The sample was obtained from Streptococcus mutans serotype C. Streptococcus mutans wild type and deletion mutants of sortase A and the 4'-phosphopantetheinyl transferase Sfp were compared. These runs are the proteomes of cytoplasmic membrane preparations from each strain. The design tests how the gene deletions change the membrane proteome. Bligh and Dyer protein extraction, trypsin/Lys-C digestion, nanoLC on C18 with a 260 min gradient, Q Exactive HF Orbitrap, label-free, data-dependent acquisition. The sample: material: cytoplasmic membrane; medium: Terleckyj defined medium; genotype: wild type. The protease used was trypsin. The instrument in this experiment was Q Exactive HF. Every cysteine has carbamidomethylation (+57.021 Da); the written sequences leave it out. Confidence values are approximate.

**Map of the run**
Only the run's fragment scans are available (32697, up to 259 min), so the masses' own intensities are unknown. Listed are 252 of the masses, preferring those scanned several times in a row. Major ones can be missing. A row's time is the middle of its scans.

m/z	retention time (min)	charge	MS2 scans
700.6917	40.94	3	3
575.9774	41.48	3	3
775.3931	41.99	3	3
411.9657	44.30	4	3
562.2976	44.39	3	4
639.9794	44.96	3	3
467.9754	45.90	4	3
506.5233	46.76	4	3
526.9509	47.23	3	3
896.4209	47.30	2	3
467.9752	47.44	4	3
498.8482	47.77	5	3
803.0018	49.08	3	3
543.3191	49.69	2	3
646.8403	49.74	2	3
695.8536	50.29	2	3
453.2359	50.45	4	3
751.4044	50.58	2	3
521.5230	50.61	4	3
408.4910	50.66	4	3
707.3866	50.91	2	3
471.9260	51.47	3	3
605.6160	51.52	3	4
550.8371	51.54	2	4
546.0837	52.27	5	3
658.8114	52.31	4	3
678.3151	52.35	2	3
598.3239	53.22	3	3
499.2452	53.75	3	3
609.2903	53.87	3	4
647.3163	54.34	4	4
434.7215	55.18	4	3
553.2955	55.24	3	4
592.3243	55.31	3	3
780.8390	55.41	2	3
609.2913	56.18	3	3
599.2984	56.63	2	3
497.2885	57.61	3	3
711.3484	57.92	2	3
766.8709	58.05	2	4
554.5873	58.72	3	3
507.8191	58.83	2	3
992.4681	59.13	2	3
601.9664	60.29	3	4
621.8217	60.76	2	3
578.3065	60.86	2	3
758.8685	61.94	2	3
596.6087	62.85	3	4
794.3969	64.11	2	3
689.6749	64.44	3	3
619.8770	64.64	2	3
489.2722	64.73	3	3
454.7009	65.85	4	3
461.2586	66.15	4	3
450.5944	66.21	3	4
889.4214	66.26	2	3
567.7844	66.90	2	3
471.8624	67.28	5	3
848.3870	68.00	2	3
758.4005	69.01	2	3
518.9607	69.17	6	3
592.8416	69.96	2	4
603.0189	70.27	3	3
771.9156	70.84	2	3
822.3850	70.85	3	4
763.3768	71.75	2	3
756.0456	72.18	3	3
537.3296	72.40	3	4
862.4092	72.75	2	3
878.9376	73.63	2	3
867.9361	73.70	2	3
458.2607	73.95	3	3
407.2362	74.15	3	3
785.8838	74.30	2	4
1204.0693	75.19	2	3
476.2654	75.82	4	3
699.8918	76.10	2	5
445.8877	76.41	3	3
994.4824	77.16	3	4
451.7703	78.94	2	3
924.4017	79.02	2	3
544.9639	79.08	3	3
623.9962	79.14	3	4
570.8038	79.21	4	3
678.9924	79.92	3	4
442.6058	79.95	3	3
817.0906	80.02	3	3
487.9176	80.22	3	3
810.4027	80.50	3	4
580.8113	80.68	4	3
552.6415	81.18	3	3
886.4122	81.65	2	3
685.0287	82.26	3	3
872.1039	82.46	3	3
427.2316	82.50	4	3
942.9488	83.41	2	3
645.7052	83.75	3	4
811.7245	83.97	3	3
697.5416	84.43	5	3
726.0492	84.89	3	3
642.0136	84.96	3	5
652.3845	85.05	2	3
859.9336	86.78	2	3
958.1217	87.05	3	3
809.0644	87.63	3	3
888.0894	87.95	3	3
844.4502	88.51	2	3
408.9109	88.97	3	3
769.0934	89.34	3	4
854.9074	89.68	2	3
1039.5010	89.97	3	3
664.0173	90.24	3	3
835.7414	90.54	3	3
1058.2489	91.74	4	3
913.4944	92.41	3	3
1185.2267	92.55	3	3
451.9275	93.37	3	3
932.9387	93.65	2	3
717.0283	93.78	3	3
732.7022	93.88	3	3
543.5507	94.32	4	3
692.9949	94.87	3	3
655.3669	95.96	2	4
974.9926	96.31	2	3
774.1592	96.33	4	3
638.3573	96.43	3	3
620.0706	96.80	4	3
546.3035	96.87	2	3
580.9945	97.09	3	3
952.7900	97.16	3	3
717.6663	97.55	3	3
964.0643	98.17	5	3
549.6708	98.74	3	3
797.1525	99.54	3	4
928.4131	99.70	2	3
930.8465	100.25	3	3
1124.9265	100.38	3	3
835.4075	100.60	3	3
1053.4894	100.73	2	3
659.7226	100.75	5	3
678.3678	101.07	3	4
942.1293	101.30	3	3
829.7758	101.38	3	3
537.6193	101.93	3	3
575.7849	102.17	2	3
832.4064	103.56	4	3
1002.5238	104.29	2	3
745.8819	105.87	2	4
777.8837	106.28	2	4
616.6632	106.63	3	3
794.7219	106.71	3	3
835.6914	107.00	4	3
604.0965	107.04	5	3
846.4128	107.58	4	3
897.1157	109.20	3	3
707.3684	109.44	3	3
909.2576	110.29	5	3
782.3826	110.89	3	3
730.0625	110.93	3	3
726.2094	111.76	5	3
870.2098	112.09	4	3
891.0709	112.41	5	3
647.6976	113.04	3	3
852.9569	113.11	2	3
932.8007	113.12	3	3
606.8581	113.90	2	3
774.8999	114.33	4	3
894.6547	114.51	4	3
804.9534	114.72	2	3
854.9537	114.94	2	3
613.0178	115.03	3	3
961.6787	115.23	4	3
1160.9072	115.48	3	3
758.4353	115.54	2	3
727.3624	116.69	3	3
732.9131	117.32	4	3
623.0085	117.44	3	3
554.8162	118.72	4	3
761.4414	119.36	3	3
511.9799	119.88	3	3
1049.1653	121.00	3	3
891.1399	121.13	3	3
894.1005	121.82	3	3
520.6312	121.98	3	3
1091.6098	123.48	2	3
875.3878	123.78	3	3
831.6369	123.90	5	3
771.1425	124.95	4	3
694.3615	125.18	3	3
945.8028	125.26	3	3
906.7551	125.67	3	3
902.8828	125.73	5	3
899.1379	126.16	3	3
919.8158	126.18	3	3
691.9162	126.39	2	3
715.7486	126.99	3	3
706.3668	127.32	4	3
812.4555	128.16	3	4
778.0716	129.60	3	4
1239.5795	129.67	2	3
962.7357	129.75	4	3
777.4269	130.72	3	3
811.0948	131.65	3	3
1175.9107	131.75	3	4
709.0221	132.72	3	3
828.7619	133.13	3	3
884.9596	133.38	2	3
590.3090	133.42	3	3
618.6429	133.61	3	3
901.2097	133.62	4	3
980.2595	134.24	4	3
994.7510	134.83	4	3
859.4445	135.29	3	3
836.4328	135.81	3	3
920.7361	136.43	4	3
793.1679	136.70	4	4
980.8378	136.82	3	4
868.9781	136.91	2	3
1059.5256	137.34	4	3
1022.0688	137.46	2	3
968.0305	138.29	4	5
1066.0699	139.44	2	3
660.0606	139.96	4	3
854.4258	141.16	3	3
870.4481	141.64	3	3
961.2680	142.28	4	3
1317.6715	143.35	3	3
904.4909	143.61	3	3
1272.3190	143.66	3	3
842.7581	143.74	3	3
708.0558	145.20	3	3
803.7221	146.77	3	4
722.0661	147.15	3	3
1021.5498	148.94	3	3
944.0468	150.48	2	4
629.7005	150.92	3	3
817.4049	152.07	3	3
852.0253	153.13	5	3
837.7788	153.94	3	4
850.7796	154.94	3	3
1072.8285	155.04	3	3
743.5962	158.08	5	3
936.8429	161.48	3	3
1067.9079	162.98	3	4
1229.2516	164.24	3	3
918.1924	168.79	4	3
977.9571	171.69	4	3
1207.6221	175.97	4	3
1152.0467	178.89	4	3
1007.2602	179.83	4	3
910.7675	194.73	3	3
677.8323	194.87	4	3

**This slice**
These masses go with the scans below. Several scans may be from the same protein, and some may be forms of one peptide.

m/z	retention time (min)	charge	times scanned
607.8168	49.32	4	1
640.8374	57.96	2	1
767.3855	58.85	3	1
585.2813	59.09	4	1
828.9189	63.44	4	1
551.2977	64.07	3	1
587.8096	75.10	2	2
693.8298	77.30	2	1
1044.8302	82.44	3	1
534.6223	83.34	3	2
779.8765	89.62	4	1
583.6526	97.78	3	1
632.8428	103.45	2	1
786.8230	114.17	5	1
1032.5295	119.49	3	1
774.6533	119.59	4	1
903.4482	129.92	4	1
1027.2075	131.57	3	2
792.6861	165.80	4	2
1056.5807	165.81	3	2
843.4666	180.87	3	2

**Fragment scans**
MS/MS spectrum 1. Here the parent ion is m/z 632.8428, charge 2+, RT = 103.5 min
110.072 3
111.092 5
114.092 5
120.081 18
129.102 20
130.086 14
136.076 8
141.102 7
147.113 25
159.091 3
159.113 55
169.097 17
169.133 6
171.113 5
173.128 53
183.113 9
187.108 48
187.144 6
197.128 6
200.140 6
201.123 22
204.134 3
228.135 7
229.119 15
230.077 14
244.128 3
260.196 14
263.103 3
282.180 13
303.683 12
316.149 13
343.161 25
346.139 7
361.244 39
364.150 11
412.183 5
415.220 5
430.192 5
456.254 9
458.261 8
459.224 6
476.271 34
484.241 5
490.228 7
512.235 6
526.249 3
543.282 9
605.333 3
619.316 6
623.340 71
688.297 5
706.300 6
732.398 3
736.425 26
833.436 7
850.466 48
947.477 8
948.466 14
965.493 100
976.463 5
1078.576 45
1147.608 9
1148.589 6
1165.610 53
Peptide call: VSLDNLFDTLK
Chance of being right: 99%
From: Translation initiation factor IF-2 (infB, Q8DVP9)
Fragment matches: 147.113 (y1) | 260.196 (y2) | 361.244 (y3) | 476.271 (y4) | 623.340 (y5) | 736.425 (y6) | 850.466 (y7) | 965.493 (y8) | 1078.576 (y9) | 1165.610 (y10) | 187.108 (b2) | 415.220 (b4) | 129.102 (y1-H2O) | 130.086 (y1-NH3) | 458.261 (y4-H2O) | 605.333 (y5-H2O) | 833.436 (y7-NH3) | 947.477 (y8-H2O) | 948.466 (y8-NH3) | 1147.608 (y10-H2O) | 1148.589 (y10-NH3) | 169.097 (b2-H2O) | 282.180 (b3-H2O) | 512.235 (b5-NH3) | 159.113 (a2) | 173.128 (internal SL-CO) | 183.113 (internal SL-H2O) | 200.140 (internal NL-CO) | 201.123 (internal SL) | 228.135 (internal NL) | 229.119 (internal LD) | 230.077 (internal DN) | 263.103 (internal FD) | 316.149 (internal SLD) | 343.161 (internal LDN) | 346.139 (internal FDT-H2O) | 364.150 (internal FDT) | 430.192 (internal SLDN) | 490.228 (internal DNLF) | 120.081 (F immonium)

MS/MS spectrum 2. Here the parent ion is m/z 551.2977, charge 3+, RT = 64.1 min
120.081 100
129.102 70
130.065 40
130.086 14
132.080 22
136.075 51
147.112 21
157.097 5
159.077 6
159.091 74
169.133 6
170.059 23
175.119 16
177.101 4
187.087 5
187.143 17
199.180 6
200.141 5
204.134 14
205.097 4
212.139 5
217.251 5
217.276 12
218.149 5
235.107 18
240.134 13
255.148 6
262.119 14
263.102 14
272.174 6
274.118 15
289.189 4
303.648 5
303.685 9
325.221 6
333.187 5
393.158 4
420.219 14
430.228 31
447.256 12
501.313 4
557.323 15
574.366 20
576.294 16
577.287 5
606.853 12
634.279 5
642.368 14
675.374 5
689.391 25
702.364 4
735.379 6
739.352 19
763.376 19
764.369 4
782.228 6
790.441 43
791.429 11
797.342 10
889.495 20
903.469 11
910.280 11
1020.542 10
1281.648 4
Peptide call: VGTIGGFMVTN[+0.9840]GKITR
Chance of being right: 98%
From: Translation initiation factor IF-2 (infB, Q8DVP9)
Fragment matches: 175.119 (y1) | 574.366 (y5) | 689.391 (y6) | 790.441 (y7) | 889.495 (y8) | 1020.542 (y9) | 1281.648 (y12) | 157.097 (b2) | 763.376 (b8) | 240.134 (b3-H2O) | 129.102 (a2) | 735.379 (a8) | 262.119 (internal GGF) | 393.158 (internal GGFM) | 120.081 (F immonium)

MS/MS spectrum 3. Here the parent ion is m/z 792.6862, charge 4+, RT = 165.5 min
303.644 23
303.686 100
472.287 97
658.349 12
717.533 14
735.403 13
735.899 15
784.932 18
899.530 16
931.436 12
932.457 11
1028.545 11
Peptide call: FGQNIEELLETVLLVAEIQELKADPTVR
Chance of being right: 60%
From: Translation initiation factor IF-2 (infB, Q8DVP9), if the peptide is right
Fragment matches: 472.287 (y4) | 658.349 (y6) | 899.530 (y8) | 735.403 (y13++) | 784.932 (y14++) | 735.899 (y13++ iso1)

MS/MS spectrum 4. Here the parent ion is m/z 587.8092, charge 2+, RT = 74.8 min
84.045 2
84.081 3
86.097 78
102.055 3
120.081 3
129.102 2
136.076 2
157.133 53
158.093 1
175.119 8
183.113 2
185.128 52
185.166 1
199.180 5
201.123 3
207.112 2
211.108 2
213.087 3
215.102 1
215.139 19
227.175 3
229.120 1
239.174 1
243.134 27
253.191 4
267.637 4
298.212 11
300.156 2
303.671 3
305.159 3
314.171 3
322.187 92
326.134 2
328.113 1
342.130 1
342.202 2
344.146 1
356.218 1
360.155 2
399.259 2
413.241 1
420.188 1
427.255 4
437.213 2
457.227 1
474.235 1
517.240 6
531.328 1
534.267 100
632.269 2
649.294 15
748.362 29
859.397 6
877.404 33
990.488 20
Peptide call: ALLEVDPDFR
Chance of being right: 99%
From: Small ribosomal subunit protein uS9 (rpsI, Q8DW97)
Fragment matches: 175.119 (y1) | 322.187 (y2) | 437.213 (y3) | 534.267 (y4) | 649.294 (y5) | 748.362 (y6) | 877.404 (y7) | 990.488 (y8) | 185.128 (b2) | 298.212 (b3) | 427.255 (b4) | 158.093 (y1-NH3) | 305.159 (y2-NH3) | 420.188 (y3-NH3) | 517.240 (y4-NH3) | 632.269 (y5-NH3) | 859.397 (y7-H2O) | 157.133 (a2) | 399.259 (a4) | 199.180 (internal LL-CO) | 201.123 (internal EV-CO) | 211.108 (internal EV-H2O) | 213.087 (internal DP) | 215.102 (internal VD) | 215.139 (internal LE-CO) | 227.175 (internal LL) | 229.120 (internal EV) | 243.134 (internal LE) | 326.134 (internal EVD-H2O) | 328.113 (internal DPD) | 342.202 (internal LEV) | 344.146 (internal EVD) | 356.218 (internal LLE) | 360.155 (internal PDF) | 457.227 (internal LEVD) | 84.045 (E-H2O immonium) | 86.097 (L/I immonium) | 102.055 (E immonium) | 120.081 (F immonium)

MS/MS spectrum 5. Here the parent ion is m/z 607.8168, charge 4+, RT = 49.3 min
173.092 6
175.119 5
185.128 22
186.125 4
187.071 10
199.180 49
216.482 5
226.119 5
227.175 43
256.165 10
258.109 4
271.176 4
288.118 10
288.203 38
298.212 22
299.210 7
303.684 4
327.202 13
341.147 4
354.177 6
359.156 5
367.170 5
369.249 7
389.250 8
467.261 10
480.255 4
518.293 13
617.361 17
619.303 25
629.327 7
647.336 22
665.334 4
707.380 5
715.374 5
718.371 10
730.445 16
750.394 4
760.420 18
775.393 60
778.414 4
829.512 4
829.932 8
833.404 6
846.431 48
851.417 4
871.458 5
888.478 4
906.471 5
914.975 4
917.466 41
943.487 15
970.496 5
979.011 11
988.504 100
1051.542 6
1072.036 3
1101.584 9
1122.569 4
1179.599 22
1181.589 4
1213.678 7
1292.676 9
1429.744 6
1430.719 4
Peptide call: IATGEAGGITQHIGAYQIEEGGKK
Chance of being right: 99%
From: Translation initiation factor IF-2 (infB, Q8DVP9)
Fragment matches: 389.250 (y4) | 518.293 (y5) | 647.336 (y6) | 760.420 (y7) | 888.478 (y8) | 1051.542 (y9) | 1122.569 (y10) | 1179.599 (y11) | 1292.676 (y12) | 1429.744 (y13) | 715.374 (y13++) | 829.932 (y15++) | 914.975 (y17++) | 943.487 (y18++) | 629.327 (y18+++) | 979.011 (y19++) | 1072.036 (y21++) | 185.128 (b2) | 871.458 (b10) | 906.471 (y17-NH3++) | 970.496 (y19-NH3++) | 258.109 (internal GEA) | 288.118 (internal TGE) | 359.156 (internal ATGE) | 367.170 (internal TQH) | 480.255 (internal ITQH)
Another precursor seems to contribute: ILAAAGVSEDIR/2 at m/z 607.84, with 175.119 (y1) | 227.175 (b2) | 288.203 (y2) | 298.212 (b3) | 369.249 (b4) | 619.303 (y5) | 718.371 (y6) | 775.393 (y7) | 846.431 (y8) | 917.466 (y9) | 988.504 (y10) | 1101.584 (y11)

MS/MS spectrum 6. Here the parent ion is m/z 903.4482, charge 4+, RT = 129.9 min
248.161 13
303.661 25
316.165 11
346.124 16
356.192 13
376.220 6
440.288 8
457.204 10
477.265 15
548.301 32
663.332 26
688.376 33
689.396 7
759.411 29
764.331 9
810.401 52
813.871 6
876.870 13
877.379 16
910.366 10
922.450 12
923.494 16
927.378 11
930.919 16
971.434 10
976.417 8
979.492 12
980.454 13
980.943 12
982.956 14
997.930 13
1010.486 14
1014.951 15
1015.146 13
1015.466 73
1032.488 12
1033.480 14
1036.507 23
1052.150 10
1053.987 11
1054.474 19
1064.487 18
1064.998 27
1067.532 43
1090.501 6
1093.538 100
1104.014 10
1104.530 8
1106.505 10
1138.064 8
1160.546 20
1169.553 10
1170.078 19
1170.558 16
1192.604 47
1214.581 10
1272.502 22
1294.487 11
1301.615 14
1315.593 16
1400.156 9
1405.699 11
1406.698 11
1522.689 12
Peptide call: LVINQPFAVTSTEGSYDVFVNVVGGGYAGQSGAIR plus a potassium ion in place of a proton (+37.956 Da), site not determined
Chance of being right: 40%
From: Small ribosomal subunit protein uS9 (rpsI, Q8DW97), if the peptide is right
Fragment matches: 688.376 (y7) | 759.411 (y8) | 979.492 (y10) | 1036.507 (y11) | 1093.538 (y12) | 1192.604 (y13) | 1405.699 (y15) | 1170.558 (y23++) | 1400.156 (y28++) | 440.288 (b4) | 316.165 (internal PFA) | 356.192 (internal INQ) | 1406.698 (y15 iso1)

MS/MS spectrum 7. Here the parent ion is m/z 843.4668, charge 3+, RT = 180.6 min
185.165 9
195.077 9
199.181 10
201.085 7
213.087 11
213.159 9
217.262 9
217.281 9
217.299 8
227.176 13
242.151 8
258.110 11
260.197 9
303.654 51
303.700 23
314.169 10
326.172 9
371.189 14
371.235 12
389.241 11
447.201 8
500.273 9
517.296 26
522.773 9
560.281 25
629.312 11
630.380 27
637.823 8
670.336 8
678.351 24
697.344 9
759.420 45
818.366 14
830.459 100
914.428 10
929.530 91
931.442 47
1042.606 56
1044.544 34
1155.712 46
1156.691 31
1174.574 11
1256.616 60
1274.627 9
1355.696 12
Peptide call: FGQNIEELLETVLLVAEIQELK
Chance of being right: 99%
From: Translation initiation factor IF-2 (infB, Q8DVP9)
Fragment matches: 260.197 (y2) | 389.241 (y3) | 517.296 (y4) | 630.380 (y5) | 759.420 (y6) | 830.459 (y7) | 929.530 (y8) | 1042.606 (y9) | 1155.712 (y10) | 447.201 (b4) | 560.281 (b5) | 818.366 (b7) | 931.442 (b8) | 1044.544 (b9) | 1274.627 (b11) | 371.235 (y3-H2O) | 500.273 (y4-NH3) | 914.428 (b8-NH3) | 1256.616 (b11-H2O) | 1355.696 (b12-H2O) | 185.165 (internal VL-CO) | 199.181 (internal LL-CO) | 201.085 (internal AE) | 213.159 (internal VL) | 227.176 (internal LL) | 242.151 (internal IQ) | 258.110 (internal QE) | 314.169 (internal AEI) | 371.189 (internal EIQ)

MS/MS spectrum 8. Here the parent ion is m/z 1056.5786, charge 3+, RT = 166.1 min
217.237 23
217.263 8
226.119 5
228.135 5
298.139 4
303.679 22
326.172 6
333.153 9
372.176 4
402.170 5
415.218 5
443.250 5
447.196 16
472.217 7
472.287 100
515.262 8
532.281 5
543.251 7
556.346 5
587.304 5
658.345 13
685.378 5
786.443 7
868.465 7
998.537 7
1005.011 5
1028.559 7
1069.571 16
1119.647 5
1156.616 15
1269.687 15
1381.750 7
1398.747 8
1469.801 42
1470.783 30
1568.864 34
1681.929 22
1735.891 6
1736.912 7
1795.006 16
Against scan 7, this peptide measures about 639.34 Da heavier. The peaks in common include scan 7's b4. Shifted by that mass: that scan's y3 to 1028.559 (y9 here), y4 to 1156.616 (y10 here), y6 to 1398.747 (y12 here), y7 to 1469.801 (y13 here), y8 to 1568.864 (y14 here).
Peptide call: FGQNIEELLETVLLVAEIQELKADPTVR
Chance of being right: 90%
From: Translation initiation factor IF-2 (infB, Q8DVP9)
Fragment matches: 472.287 (y4) | 587.304 (y5) | 658.345 (y6) | 786.443 (y7) | 1028.559 (y9) | 1156.616 (y10) | 1269.687 (y11) | 1398.747 (y12) | 1469.801 (y13) | 1568.864 (y14) | 1681.929 (y15) | 1795.006 (y16) | 333.153 (b3) | 447.196 (b4) | 228.135 (y4-NH3++) | 1381.750 (y12-NH3) | 543.251 (b5-NH3) | 372.176 (internal IEE)

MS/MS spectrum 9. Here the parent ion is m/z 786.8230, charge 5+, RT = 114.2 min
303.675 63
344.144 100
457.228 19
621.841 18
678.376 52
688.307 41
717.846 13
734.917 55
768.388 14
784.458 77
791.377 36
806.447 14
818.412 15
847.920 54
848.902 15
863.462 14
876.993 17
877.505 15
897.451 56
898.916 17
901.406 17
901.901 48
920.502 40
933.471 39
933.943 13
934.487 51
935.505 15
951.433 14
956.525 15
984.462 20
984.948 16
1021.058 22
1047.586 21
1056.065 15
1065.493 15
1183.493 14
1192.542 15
Peptide call: VNVVHSAVGAINESDITLAEASNAVIIGFNVRPTPQAR
Chance of being right: 90%
From: Translation initiation factor IF-2 (infB, Q8DVP9)
Fragment matches: 621.841 (y11++) | 678.376 (y12++) | 734.917 (y13++) | 784.458 (y14++) | 876.993 (y16++) | 920.502 (y17++) | 1056.065 (y20++) | 806.447 (b8) | 863.462 (b9) | 1047.586 (b11)

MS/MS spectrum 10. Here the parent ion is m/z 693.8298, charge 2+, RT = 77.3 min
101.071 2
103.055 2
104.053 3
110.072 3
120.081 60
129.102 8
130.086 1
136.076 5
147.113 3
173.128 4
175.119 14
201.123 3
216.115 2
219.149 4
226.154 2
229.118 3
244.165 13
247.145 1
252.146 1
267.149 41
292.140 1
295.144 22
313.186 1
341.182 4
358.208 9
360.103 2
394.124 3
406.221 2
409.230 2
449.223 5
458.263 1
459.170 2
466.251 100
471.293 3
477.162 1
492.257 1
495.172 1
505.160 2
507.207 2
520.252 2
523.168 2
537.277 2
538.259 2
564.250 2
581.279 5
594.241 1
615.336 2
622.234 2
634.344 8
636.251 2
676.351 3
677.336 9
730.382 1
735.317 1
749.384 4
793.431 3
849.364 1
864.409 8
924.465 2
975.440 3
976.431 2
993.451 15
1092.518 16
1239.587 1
Peptide call: FFVEDDYLNPK
Chance of being right: 99%
From: Translation initiation factor IF-2 (infB, Q8DVP9)
Fragment matches: 147.113 (y1) | 244.165 (y2) | 358.208 (y3) | 471.293 (y4) | 749.384 (y6) | 864.409 (y7) | 993.451 (y8) | 1092.518 (y9) | 1239.587 (y10) | 295.144 (b2) | 129.102 (y1-H2O) | 130.086 (y1-NH3) | 226.154 (y2-H2O) | 341.182 (y3-NH3) | 975.440 (y8-H2O) | 976.431 (y8-NH3) | 267.149 (a2) | 201.123 (internal VE-CO) | 219.149 (internal FV-CO) | 229.118 (internal VE) | 247.145 (internal FV) | 360.103 (internal EDD) | 394.124 (internal DDY) | 459.170 (internal VEDD) | 507.207 (internal DDYL) | 523.168 (internal EDDY) | 120.081 (F immonium) | 136.076 (Y immonium)

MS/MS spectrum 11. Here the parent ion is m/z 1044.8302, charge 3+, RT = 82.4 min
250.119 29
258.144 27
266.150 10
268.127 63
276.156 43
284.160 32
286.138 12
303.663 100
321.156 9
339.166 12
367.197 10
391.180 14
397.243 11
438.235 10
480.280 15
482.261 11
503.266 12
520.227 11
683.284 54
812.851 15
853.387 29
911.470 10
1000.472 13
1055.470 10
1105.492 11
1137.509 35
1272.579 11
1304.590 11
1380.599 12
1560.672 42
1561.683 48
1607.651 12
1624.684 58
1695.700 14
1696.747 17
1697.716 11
Peptide call: VAAPSTPVSITGLNEAPM[+15.9949]AGDHFAVYEDEK
Chance of being right: 90%
From: Translation initiation factor IF-2 (infB, Q8DVP9)
Fragment matches: 276.156 (y2) | 391.180 (y3) | 520.227 (y4) | 683.284 (y5) | 853.387 (y7) | 1000.472 (y8) | 1137.509 (y9) | 1380.599 (y12) | 1624.684 (y14) | 812.851 (y14++) | 1695.700 (y15) | 1105.492 (y20++) | 258.144 (y2-H2O) | 1607.651 (y14-NH3) | 266.150 (internal PVS-H2O) | 268.127 (internal PST-H2O) | 284.160 (internal PVS) | 286.138 (internal PST) | 397.243 (internal PVSI) | 482.261 (internal PSTPV)

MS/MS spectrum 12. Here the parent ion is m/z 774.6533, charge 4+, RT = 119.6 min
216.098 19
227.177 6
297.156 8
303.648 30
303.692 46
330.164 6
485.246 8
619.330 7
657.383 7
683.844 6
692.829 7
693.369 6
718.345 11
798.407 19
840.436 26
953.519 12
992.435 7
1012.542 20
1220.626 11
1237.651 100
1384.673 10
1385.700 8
Peptide call: GASVTDITILIVAADDGVM[+15.9949]PQTIEAINHSK
Chance of being right: 60%
From: Translation initiation factor IF-2 (infB, Q8DVP9), if the peptide is right
Fragment matches: 485.246 (y4) | 798.407 (y7) | 1012.542 (y9) | 1237.651 (y11) | 619.330 (y11++) | 1384.673 (y12) | 216.098 (b3) | 1220.626 (y11-NH3) | 683.844 (y12-H2O++) | 297.156 (b4-H2O) | 840.436 (b9-H2O) | 953.519 (b10-H2O) | 227.177 (internal IL) | 330.164 (internal TDI)

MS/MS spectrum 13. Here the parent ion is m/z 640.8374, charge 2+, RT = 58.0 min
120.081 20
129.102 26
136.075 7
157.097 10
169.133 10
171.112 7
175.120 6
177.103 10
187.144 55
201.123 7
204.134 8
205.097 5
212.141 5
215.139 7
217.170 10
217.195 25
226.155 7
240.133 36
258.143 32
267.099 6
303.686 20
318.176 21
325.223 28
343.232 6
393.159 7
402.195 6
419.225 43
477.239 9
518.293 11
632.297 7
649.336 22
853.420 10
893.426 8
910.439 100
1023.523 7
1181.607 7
Relative to scan 2, the neutral mass is about 371.21 Da lighter. The peaks in common include scan 2's b2. Moved by the same mass: that scan's y6 to 318.176 (y3 here), y7 to 419.225 (y4 here), y8 to 518.293 (y5 here), y9 to 649.336 (y6 here), y12 to 910.439 (y9 here).
Peptide call: VGTIGGFMVTNGK
Chance of being right: 99%
From: Translation initiation factor IF-2 (infB, Q8DVP9)
Fragment matches: 204.134 (y2) | 318.176 (y3) | 419.225 (y4) | 518.293 (y5) | 649.336 (y6) | 853.420 (y8) | 910.439 (y9) | 1023.523 (y10) | 1181.607 (y12) | 157.097 (b2) | 258.143 (b3) | 402.195 (y4-NH3) | 632.297 (y6-NH3) | 893.426 (y9-NH3) | 240.133 (b3-H2O) | 129.102 (a2) | 171.112 (internal IG) | 177.103 (internal GF-CO) | 187.144 (internal TI-CO) | 201.123 (internal VT) | 205.097 (internal GF) | 215.139 (internal TI) | 393.159 (internal GGFM) | 120.081 (F immonium)

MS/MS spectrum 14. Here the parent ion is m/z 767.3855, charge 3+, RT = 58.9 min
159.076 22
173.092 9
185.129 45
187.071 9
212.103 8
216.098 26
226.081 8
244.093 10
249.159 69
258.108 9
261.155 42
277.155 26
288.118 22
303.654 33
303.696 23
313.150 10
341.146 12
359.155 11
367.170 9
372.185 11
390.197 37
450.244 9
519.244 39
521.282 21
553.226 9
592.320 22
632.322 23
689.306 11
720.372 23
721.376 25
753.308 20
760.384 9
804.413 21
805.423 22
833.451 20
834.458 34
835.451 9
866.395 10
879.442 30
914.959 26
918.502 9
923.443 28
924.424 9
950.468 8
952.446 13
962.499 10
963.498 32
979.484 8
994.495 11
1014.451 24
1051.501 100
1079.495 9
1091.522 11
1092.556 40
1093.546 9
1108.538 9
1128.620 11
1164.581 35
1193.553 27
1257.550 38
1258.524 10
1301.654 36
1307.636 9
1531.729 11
Against scan 5, this peptide measures about 128.10 Da lighter. Recurring here: that scan's b2. Moved by the same mass: scan 5's y5 to 390.197 (y4 here), y6 to 519.244 (y5 here), y7 to 632.322 (y6 here), y8 to 760.384 (y7 here), y9 to 923.443 (y8 here).
Peptide call: IATGEAGGITQHIGAYQIEEGGK
Chance of being right: 99%
From: Translation initiation factor IF-2 (infB, Q8DVP9)
Fragment matches: 261.155 (y3) | 390.197 (y4) | 519.244 (y5) | 632.322 (y6) | 760.384 (y7) | 923.443 (y8) | 994.495 (y9) | 1051.501 (y10) | 1164.581 (y11) | 1301.654 (y12) | 879.442 (y17++) | 914.959 (y18++) | 979.484 (y19++) | 185.129 (b2) | 372.185 (y4-H2O) | 226.081 (internal EGG-H2O) | 244.093 (internal EGG) | 258.108 (internal GEA) | 288.118 (internal TGE) | 359.155 (internal ATGE) | 367.170 (internal TQH)
Another precursor seems to contribute: EPSQEELQAAFQR/2 at m/z 766.87, with 450.244 (y3) | 521.282 (y4) | 592.320 (y5) | 720.372 (y6) | 962.499 (y8)

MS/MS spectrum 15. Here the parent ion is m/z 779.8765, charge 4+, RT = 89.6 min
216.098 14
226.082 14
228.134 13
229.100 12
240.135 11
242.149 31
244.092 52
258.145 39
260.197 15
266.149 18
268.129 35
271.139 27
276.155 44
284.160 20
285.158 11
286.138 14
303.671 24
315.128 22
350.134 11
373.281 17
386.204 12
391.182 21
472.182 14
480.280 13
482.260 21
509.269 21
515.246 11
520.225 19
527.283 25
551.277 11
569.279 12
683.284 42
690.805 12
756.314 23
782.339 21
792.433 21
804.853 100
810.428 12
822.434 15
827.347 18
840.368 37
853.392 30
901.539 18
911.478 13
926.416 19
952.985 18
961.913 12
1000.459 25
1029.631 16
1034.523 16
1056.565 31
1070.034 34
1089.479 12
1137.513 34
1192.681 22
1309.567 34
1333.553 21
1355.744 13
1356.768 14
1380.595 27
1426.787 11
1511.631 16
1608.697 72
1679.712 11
Against scan 11, this peptide measures about 15.99 Da lighter. Shared peaks include that scan's y2, y3, y4, y5, y7, y8, y9 and y12. Shifted by that mass, divided by the ion's charge: that scan's y14 to 1608.697, y14++ to 804.853, y15 to 1679.712.
Peptide call: VAAPSTPVSITGLNEAPMAGDHFAVYEDEK
Chance of being right: 99%
From: Translation initiation factor IF-2 (infB, Q8DVP9)
Fragment matches: 276.155 (y2) | 391.182 (y3) | 520.225 (y4) | 683.284 (y5) | 853.392 (y7) | 1000.459 (y8) | 1137.513 (y9) | 1309.567 (y11) | 1380.595 (y12) | 690.805 (y12++) | 1511.631 (y13) | 756.314 (y13++) | 1608.697 (y14) | 804.853 (y14++) | 1679.712 (y15) | 840.368 (y15++) | 961.913 (y17++) | 242.149 (b3) | 527.283 (b6) | 810.428 (b9) | 258.145 (y2-H2O) | 509.269 (b6-H2O) | 792.433 (b9-H2O) | 216.098 (internal NE-CO) | 226.082 (internal NE-H2O) | 228.134 (internal LN) | 229.100 (internal PM) | 240.135 (internal AAP) | 244.092 (internal NE) | 266.149 (internal PVS-H2O) | 268.129 (internal PST-H2O) | 284.160 (internal PVS) | 285.158 (internal GLN) | 286.138 (internal PST) | 315.128 (internal NEA) | 386.204 (internal TGLN) | 472.182 (internal PMAGD) | 482.260 (internal PSTPV)
Another precursor seems to contribute: AQAYDFSEAYYKTENAILIK/3 at m/z 780.06, with 260.197 (y2) | 271.139 (b3) | 373.281 (y3) | 901.539 (y8) | 1029.631 (y9) | 1426.787 (y12)

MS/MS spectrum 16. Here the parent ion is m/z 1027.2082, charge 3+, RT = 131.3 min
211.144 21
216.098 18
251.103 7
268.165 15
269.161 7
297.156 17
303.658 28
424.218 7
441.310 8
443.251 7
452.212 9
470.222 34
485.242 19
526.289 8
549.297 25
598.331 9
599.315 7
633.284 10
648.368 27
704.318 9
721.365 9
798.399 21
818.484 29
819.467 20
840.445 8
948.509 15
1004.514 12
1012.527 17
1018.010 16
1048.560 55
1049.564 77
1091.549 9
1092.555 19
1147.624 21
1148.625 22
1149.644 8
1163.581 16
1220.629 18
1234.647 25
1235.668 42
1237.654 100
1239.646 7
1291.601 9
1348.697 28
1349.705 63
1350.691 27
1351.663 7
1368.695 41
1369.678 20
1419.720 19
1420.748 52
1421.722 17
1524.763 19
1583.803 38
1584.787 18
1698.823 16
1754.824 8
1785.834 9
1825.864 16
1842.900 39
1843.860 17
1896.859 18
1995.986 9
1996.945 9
Peptide call: GASVTDITILIVAADDGVMPQTIEAINHSK
Chance of being right: 90%
From: Translation initiation factor IF-2 (infB, Q8DVP9)
Fragment matches: 485.242 (y4) | 598.331 (y5) | 798.399 (y7) | 1012.527 (y9) | 1237.654 (y11) | 1368.695 (y12) | 1524.763 (y14) | 1754.824 (y16) | 1825.864 (y17) | 1995.986 (y19) | 216.098 (b3) | 1220.629 (y11-NH3) | 1350.691 (y12-H2O) | 1351.663 (y12-NH3) | 297.156 (b4-H2O) | 840.445 (b9-H2O) | 443.251 (internal DITI)

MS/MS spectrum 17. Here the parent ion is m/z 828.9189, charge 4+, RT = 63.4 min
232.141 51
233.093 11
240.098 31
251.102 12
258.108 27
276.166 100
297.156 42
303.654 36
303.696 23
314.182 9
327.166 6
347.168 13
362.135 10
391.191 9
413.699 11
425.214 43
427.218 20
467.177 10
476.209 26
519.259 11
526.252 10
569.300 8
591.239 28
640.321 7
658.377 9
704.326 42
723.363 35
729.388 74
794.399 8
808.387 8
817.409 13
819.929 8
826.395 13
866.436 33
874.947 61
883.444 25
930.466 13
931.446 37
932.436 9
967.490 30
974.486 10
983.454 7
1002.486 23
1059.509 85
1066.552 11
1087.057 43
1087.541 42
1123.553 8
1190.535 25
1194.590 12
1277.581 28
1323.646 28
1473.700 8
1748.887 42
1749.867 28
Peptide call: EQPTVEAAATAAPQAQPQTVEQVTHPAAVDTR
Chance of being right: 90%
From: Translation initiation factor IF-2 (infB, Q8DVP9)
Fragment matches: 276.166 (y2) | 391.191 (y3) | 729.388 (y7) | 866.436 (y8) | 967.490 (y9) | 1066.552 (y10) | 1323.646 (y12) | 1748.887 (y16) | 874.947 (y16++) | 974.486 (y18++) | 1087.057 (y20++) | 258.108 (b2) | 826.395 (b8) | 425.214 (y8-NH3++) | 817.409 (y15-H2O++) | 930.466 (y17-NH3++) | 240.098 (b2-H2O) | 808.387 (b8-H2O) | 327.166 (a3) | 297.156 (internal APQ) | 427.218 (internal PTVE)

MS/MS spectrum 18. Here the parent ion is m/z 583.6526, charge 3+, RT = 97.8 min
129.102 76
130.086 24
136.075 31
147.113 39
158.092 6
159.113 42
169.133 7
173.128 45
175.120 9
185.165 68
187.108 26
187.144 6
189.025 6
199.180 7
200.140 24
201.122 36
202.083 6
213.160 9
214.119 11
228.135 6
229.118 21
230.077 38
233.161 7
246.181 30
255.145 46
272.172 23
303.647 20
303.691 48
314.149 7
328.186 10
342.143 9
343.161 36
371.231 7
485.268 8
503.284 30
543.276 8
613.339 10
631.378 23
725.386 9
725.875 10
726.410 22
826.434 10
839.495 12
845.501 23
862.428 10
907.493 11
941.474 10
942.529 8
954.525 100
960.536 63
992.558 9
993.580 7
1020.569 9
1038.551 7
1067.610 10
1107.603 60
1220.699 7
Relative to scan 1, the neutral mass is about 484.26 Da heavier. The peaks in common include scan 1's b2 and y1. Moved by the same mass: scan 1's y3 to 845.501 (y8 here), y4 to 960.536 (y9 here), y5 to 1107.603 (y10 here), y6 to 1220.699 (y11 here).
Peptide call: VSLDNLFDTLKAGEVK
Chance of being right: 99%
From: Translation initiation factor IF-2 (infB, Q8DVP9)
Fragment matches: 147.113 (y1) | 246.181 (y2) | 503.284 (y5) | 631.378 (y6) | 845.501 (y8) | 960.536 (y9) | 1107.603 (y10) | 1220.699 (y11) | 725.386 (y13++) | 187.108 (b2) | 129.102 (y1-H2O) | 130.086 (y1-NH3) | 485.268 (y5-H2O) | 942.529 (y9-H2O) | 159.113 (a2) | 343.161 (internal LDN)

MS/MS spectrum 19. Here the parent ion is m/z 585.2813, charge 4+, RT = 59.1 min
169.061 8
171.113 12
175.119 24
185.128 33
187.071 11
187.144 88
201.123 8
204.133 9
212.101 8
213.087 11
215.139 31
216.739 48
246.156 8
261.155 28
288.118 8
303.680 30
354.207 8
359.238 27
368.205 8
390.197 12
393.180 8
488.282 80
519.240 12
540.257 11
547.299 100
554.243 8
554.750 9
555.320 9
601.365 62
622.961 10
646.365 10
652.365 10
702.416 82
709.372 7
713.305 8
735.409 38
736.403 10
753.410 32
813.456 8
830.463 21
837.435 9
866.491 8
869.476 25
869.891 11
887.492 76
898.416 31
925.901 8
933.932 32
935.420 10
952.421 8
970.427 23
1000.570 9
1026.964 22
Peptide call: IATGEAGGITQHIGAYQIEEGGK with a calcium ion in place of two protons (+37.947 Da); the site is not settled
Chance of being right: 40%
From: Translation initiation factor IF-2 (infB, Q8DVP9), if the peptide is right
Fragment matches: 204.133 (y2) | 261.155 (y3) | 390.197 (y4) | 898.416 (y17++) | 933.932 (y18++) | 622.961 (y18+++) | 1026.964 (y20++) | 185.128 (b2)

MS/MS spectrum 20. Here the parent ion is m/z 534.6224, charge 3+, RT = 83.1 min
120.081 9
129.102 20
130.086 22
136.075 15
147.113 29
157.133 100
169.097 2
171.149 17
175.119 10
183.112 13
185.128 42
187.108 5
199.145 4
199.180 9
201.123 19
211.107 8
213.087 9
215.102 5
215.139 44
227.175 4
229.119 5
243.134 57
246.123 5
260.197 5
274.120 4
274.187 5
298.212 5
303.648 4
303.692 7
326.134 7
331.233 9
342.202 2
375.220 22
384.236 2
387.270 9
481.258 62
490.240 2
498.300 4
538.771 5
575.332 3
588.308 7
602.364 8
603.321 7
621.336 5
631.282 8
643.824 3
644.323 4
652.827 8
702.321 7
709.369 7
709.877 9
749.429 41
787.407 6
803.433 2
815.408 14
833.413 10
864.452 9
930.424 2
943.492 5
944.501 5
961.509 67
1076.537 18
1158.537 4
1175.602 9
Against scan 4, the neutral mass is about 427.24 Da heavier. Recurring here: that scan's b2 and b3. Shifted by that mass: that scan's y1 to 602.364 (y5 here), y2 to 749.429 (y6 here), y3 to 864.452 (y7 here), y4 to 961.509 (y8 here), y5 to 1076.537 (y9 here).
Peptide call: ALLEVDPDFRDALK
Chance of being right: 99%
From: Small ribosomal subunit protein uS9 (rpsI, Q8DW97)
Fragment matches: 147.113 (y1) | 260.197 (y2) | 331.233 (y3) | 602.364 (y5) | 749.429 (y6) | 375.220 (y6++) | 864.452 (y7) | 961.509 (y8) | 481.258 (y8++) | 1076.537 (y9) | 538.771 (y9++) | 1175.602 (y10) | 588.308 (y10++) | 652.827 (y11++) | 709.369 (y12++) | 185.128 (b2) | 298.212 (b3) | 129.102 (y1-H2O) | 130.086 (y1-NH3) | 943.492 (y8-H2O) | 643.824 (y11-H2O++) | 157.133 (a2) | 187.108 (internal VD-CO) | 199.180 (internal LL-CO) | 201.123 (internal EV-CO) | 211.107 (internal EV-H2O) | 213.087 (internal DP) | 215.102 (internal VD) | 215.139 (internal LE-CO) | 227.175 (internal LL) | 229.119 (internal EV) | 243.134 (internal LE) | 342.202 (internal LEV) | 490.240 (internal FRDA) | 631.282 (internal PDFRD) | 702.321 (internal PDFRDA) | 120.081 (F immonium) | 644.323 (y11-H2O++ iso1) | 944.501 (y8-H2O iso1)

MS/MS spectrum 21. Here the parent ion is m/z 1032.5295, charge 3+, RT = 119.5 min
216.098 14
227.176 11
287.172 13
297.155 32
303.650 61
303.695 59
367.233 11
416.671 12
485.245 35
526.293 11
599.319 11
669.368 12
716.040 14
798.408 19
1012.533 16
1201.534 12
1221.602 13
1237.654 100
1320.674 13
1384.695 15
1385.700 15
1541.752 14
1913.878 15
Against scan 16, this peptide measures about 15.96 Da heavier. Recurring here: scan 16's b3, y4, y7, y9 and y11.
Peptide call: GASVTDITILIVAADDGVM[+15.9949]PQTIEAINHSK
Chance of being right: 60%
From: Translation initiation factor IF-2 (infB, Q8DVP9), if the peptide is right
Fragment matches: 485.245 (y4) | 669.368 (y6) | 798.408 (y7) | 1012.533 (y9) | 1237.654 (y11) | 1384.695 (y12) | 216.098 (b3) | 297.155 (b4-H2O) | 227.176 (internal IL) | 1385.700 (y12 iso1)

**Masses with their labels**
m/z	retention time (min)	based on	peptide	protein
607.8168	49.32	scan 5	IATGEAGGITQHIGAYQIEEGGKK	infB
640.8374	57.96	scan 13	VGTIGGFMVTNGK	infB
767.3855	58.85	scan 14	IATGEAGGITQHIGAYQIEEGGK	infB
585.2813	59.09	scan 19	IATGEAGGITQHIGAYQIEEGGK and a calcium ion in place of two protons (+37.947 Da), position not fixed by the fragments (only a guess)	infB, if the peptide is right
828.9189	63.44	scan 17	EQPTVEAAATAAPQAQPQTVEQVTHPAAVDTR	infB
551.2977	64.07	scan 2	VGTIGGFMVTN[+0.9840]GKITR	infB
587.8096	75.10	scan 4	ALLEVDPDFR	rpsI
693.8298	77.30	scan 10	FFVEDDYLNPK	infB
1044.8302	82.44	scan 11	VAAPSTPVSITGLNEAPM[+15.9949]AGDHFAVYEDEK	infB
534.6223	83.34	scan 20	ALLEVDPDFRDALK	rpsI
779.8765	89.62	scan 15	VAAPSTPVSITGLNEAPMAGDHFAVYEDEK	infB
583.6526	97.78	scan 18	VSLDNLFDTLKAGEVK	infB
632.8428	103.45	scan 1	VSLDNLFDTLK	infB
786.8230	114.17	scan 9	VNVVHSAVGAINESDITLAEASNAVIIGFNVRPTPQAR	infB
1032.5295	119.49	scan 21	GASVTDITILIVAADDGVM[+15.9949]PQTIEAINHSK (uncertain)	infB, if the peptide is right
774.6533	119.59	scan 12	GASVTDITILIVAADDGVM[+15.9949]PQTIEAINHSK (uncertain)	infB, if the peptide is right
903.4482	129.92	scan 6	LVINQPFAVTSTEGSYDVFVNVVGGGYAGQSGAIR + a potassium ion in place of a proton (+37.956 Da) (site open) (only a guess)	rpsI, if the peptide is right
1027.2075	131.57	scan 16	GASVTDITILIVAADDGVMPQTIEAINHSK	infB
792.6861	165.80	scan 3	FGQNIEELLETVLLVAEIQELKADPTVR (uncertain)	infB, if the peptide is right
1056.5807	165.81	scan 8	FGQNIEELLETVLLVAEIQELKADPTVR	infB
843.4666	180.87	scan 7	FGQNIEELLETVLLVAEIQELK	infB

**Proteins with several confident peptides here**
- Scans 1, 2, 5, 7, 8, 9, 10, 11, 13, 14, 15, 16, 17 and 18: 13 peptides of Translation initiation factor IF-2 (infB, Q8DVP9). These scans cover residues 228-259, 404-414, 445-468, 487-516, 566-593, 648-677, 701-716, 747-784 and 838-853 of its 916 residues. Scans 3, 12, 19 and 21 may belong here too.
- Scans 4 and 20: 2 peptides of Small ribosomal subunit protein uS9 (rpsI, Q8DW97). These scans cover residues 86-99 of its 130 residues. Scan 6 may belong here too.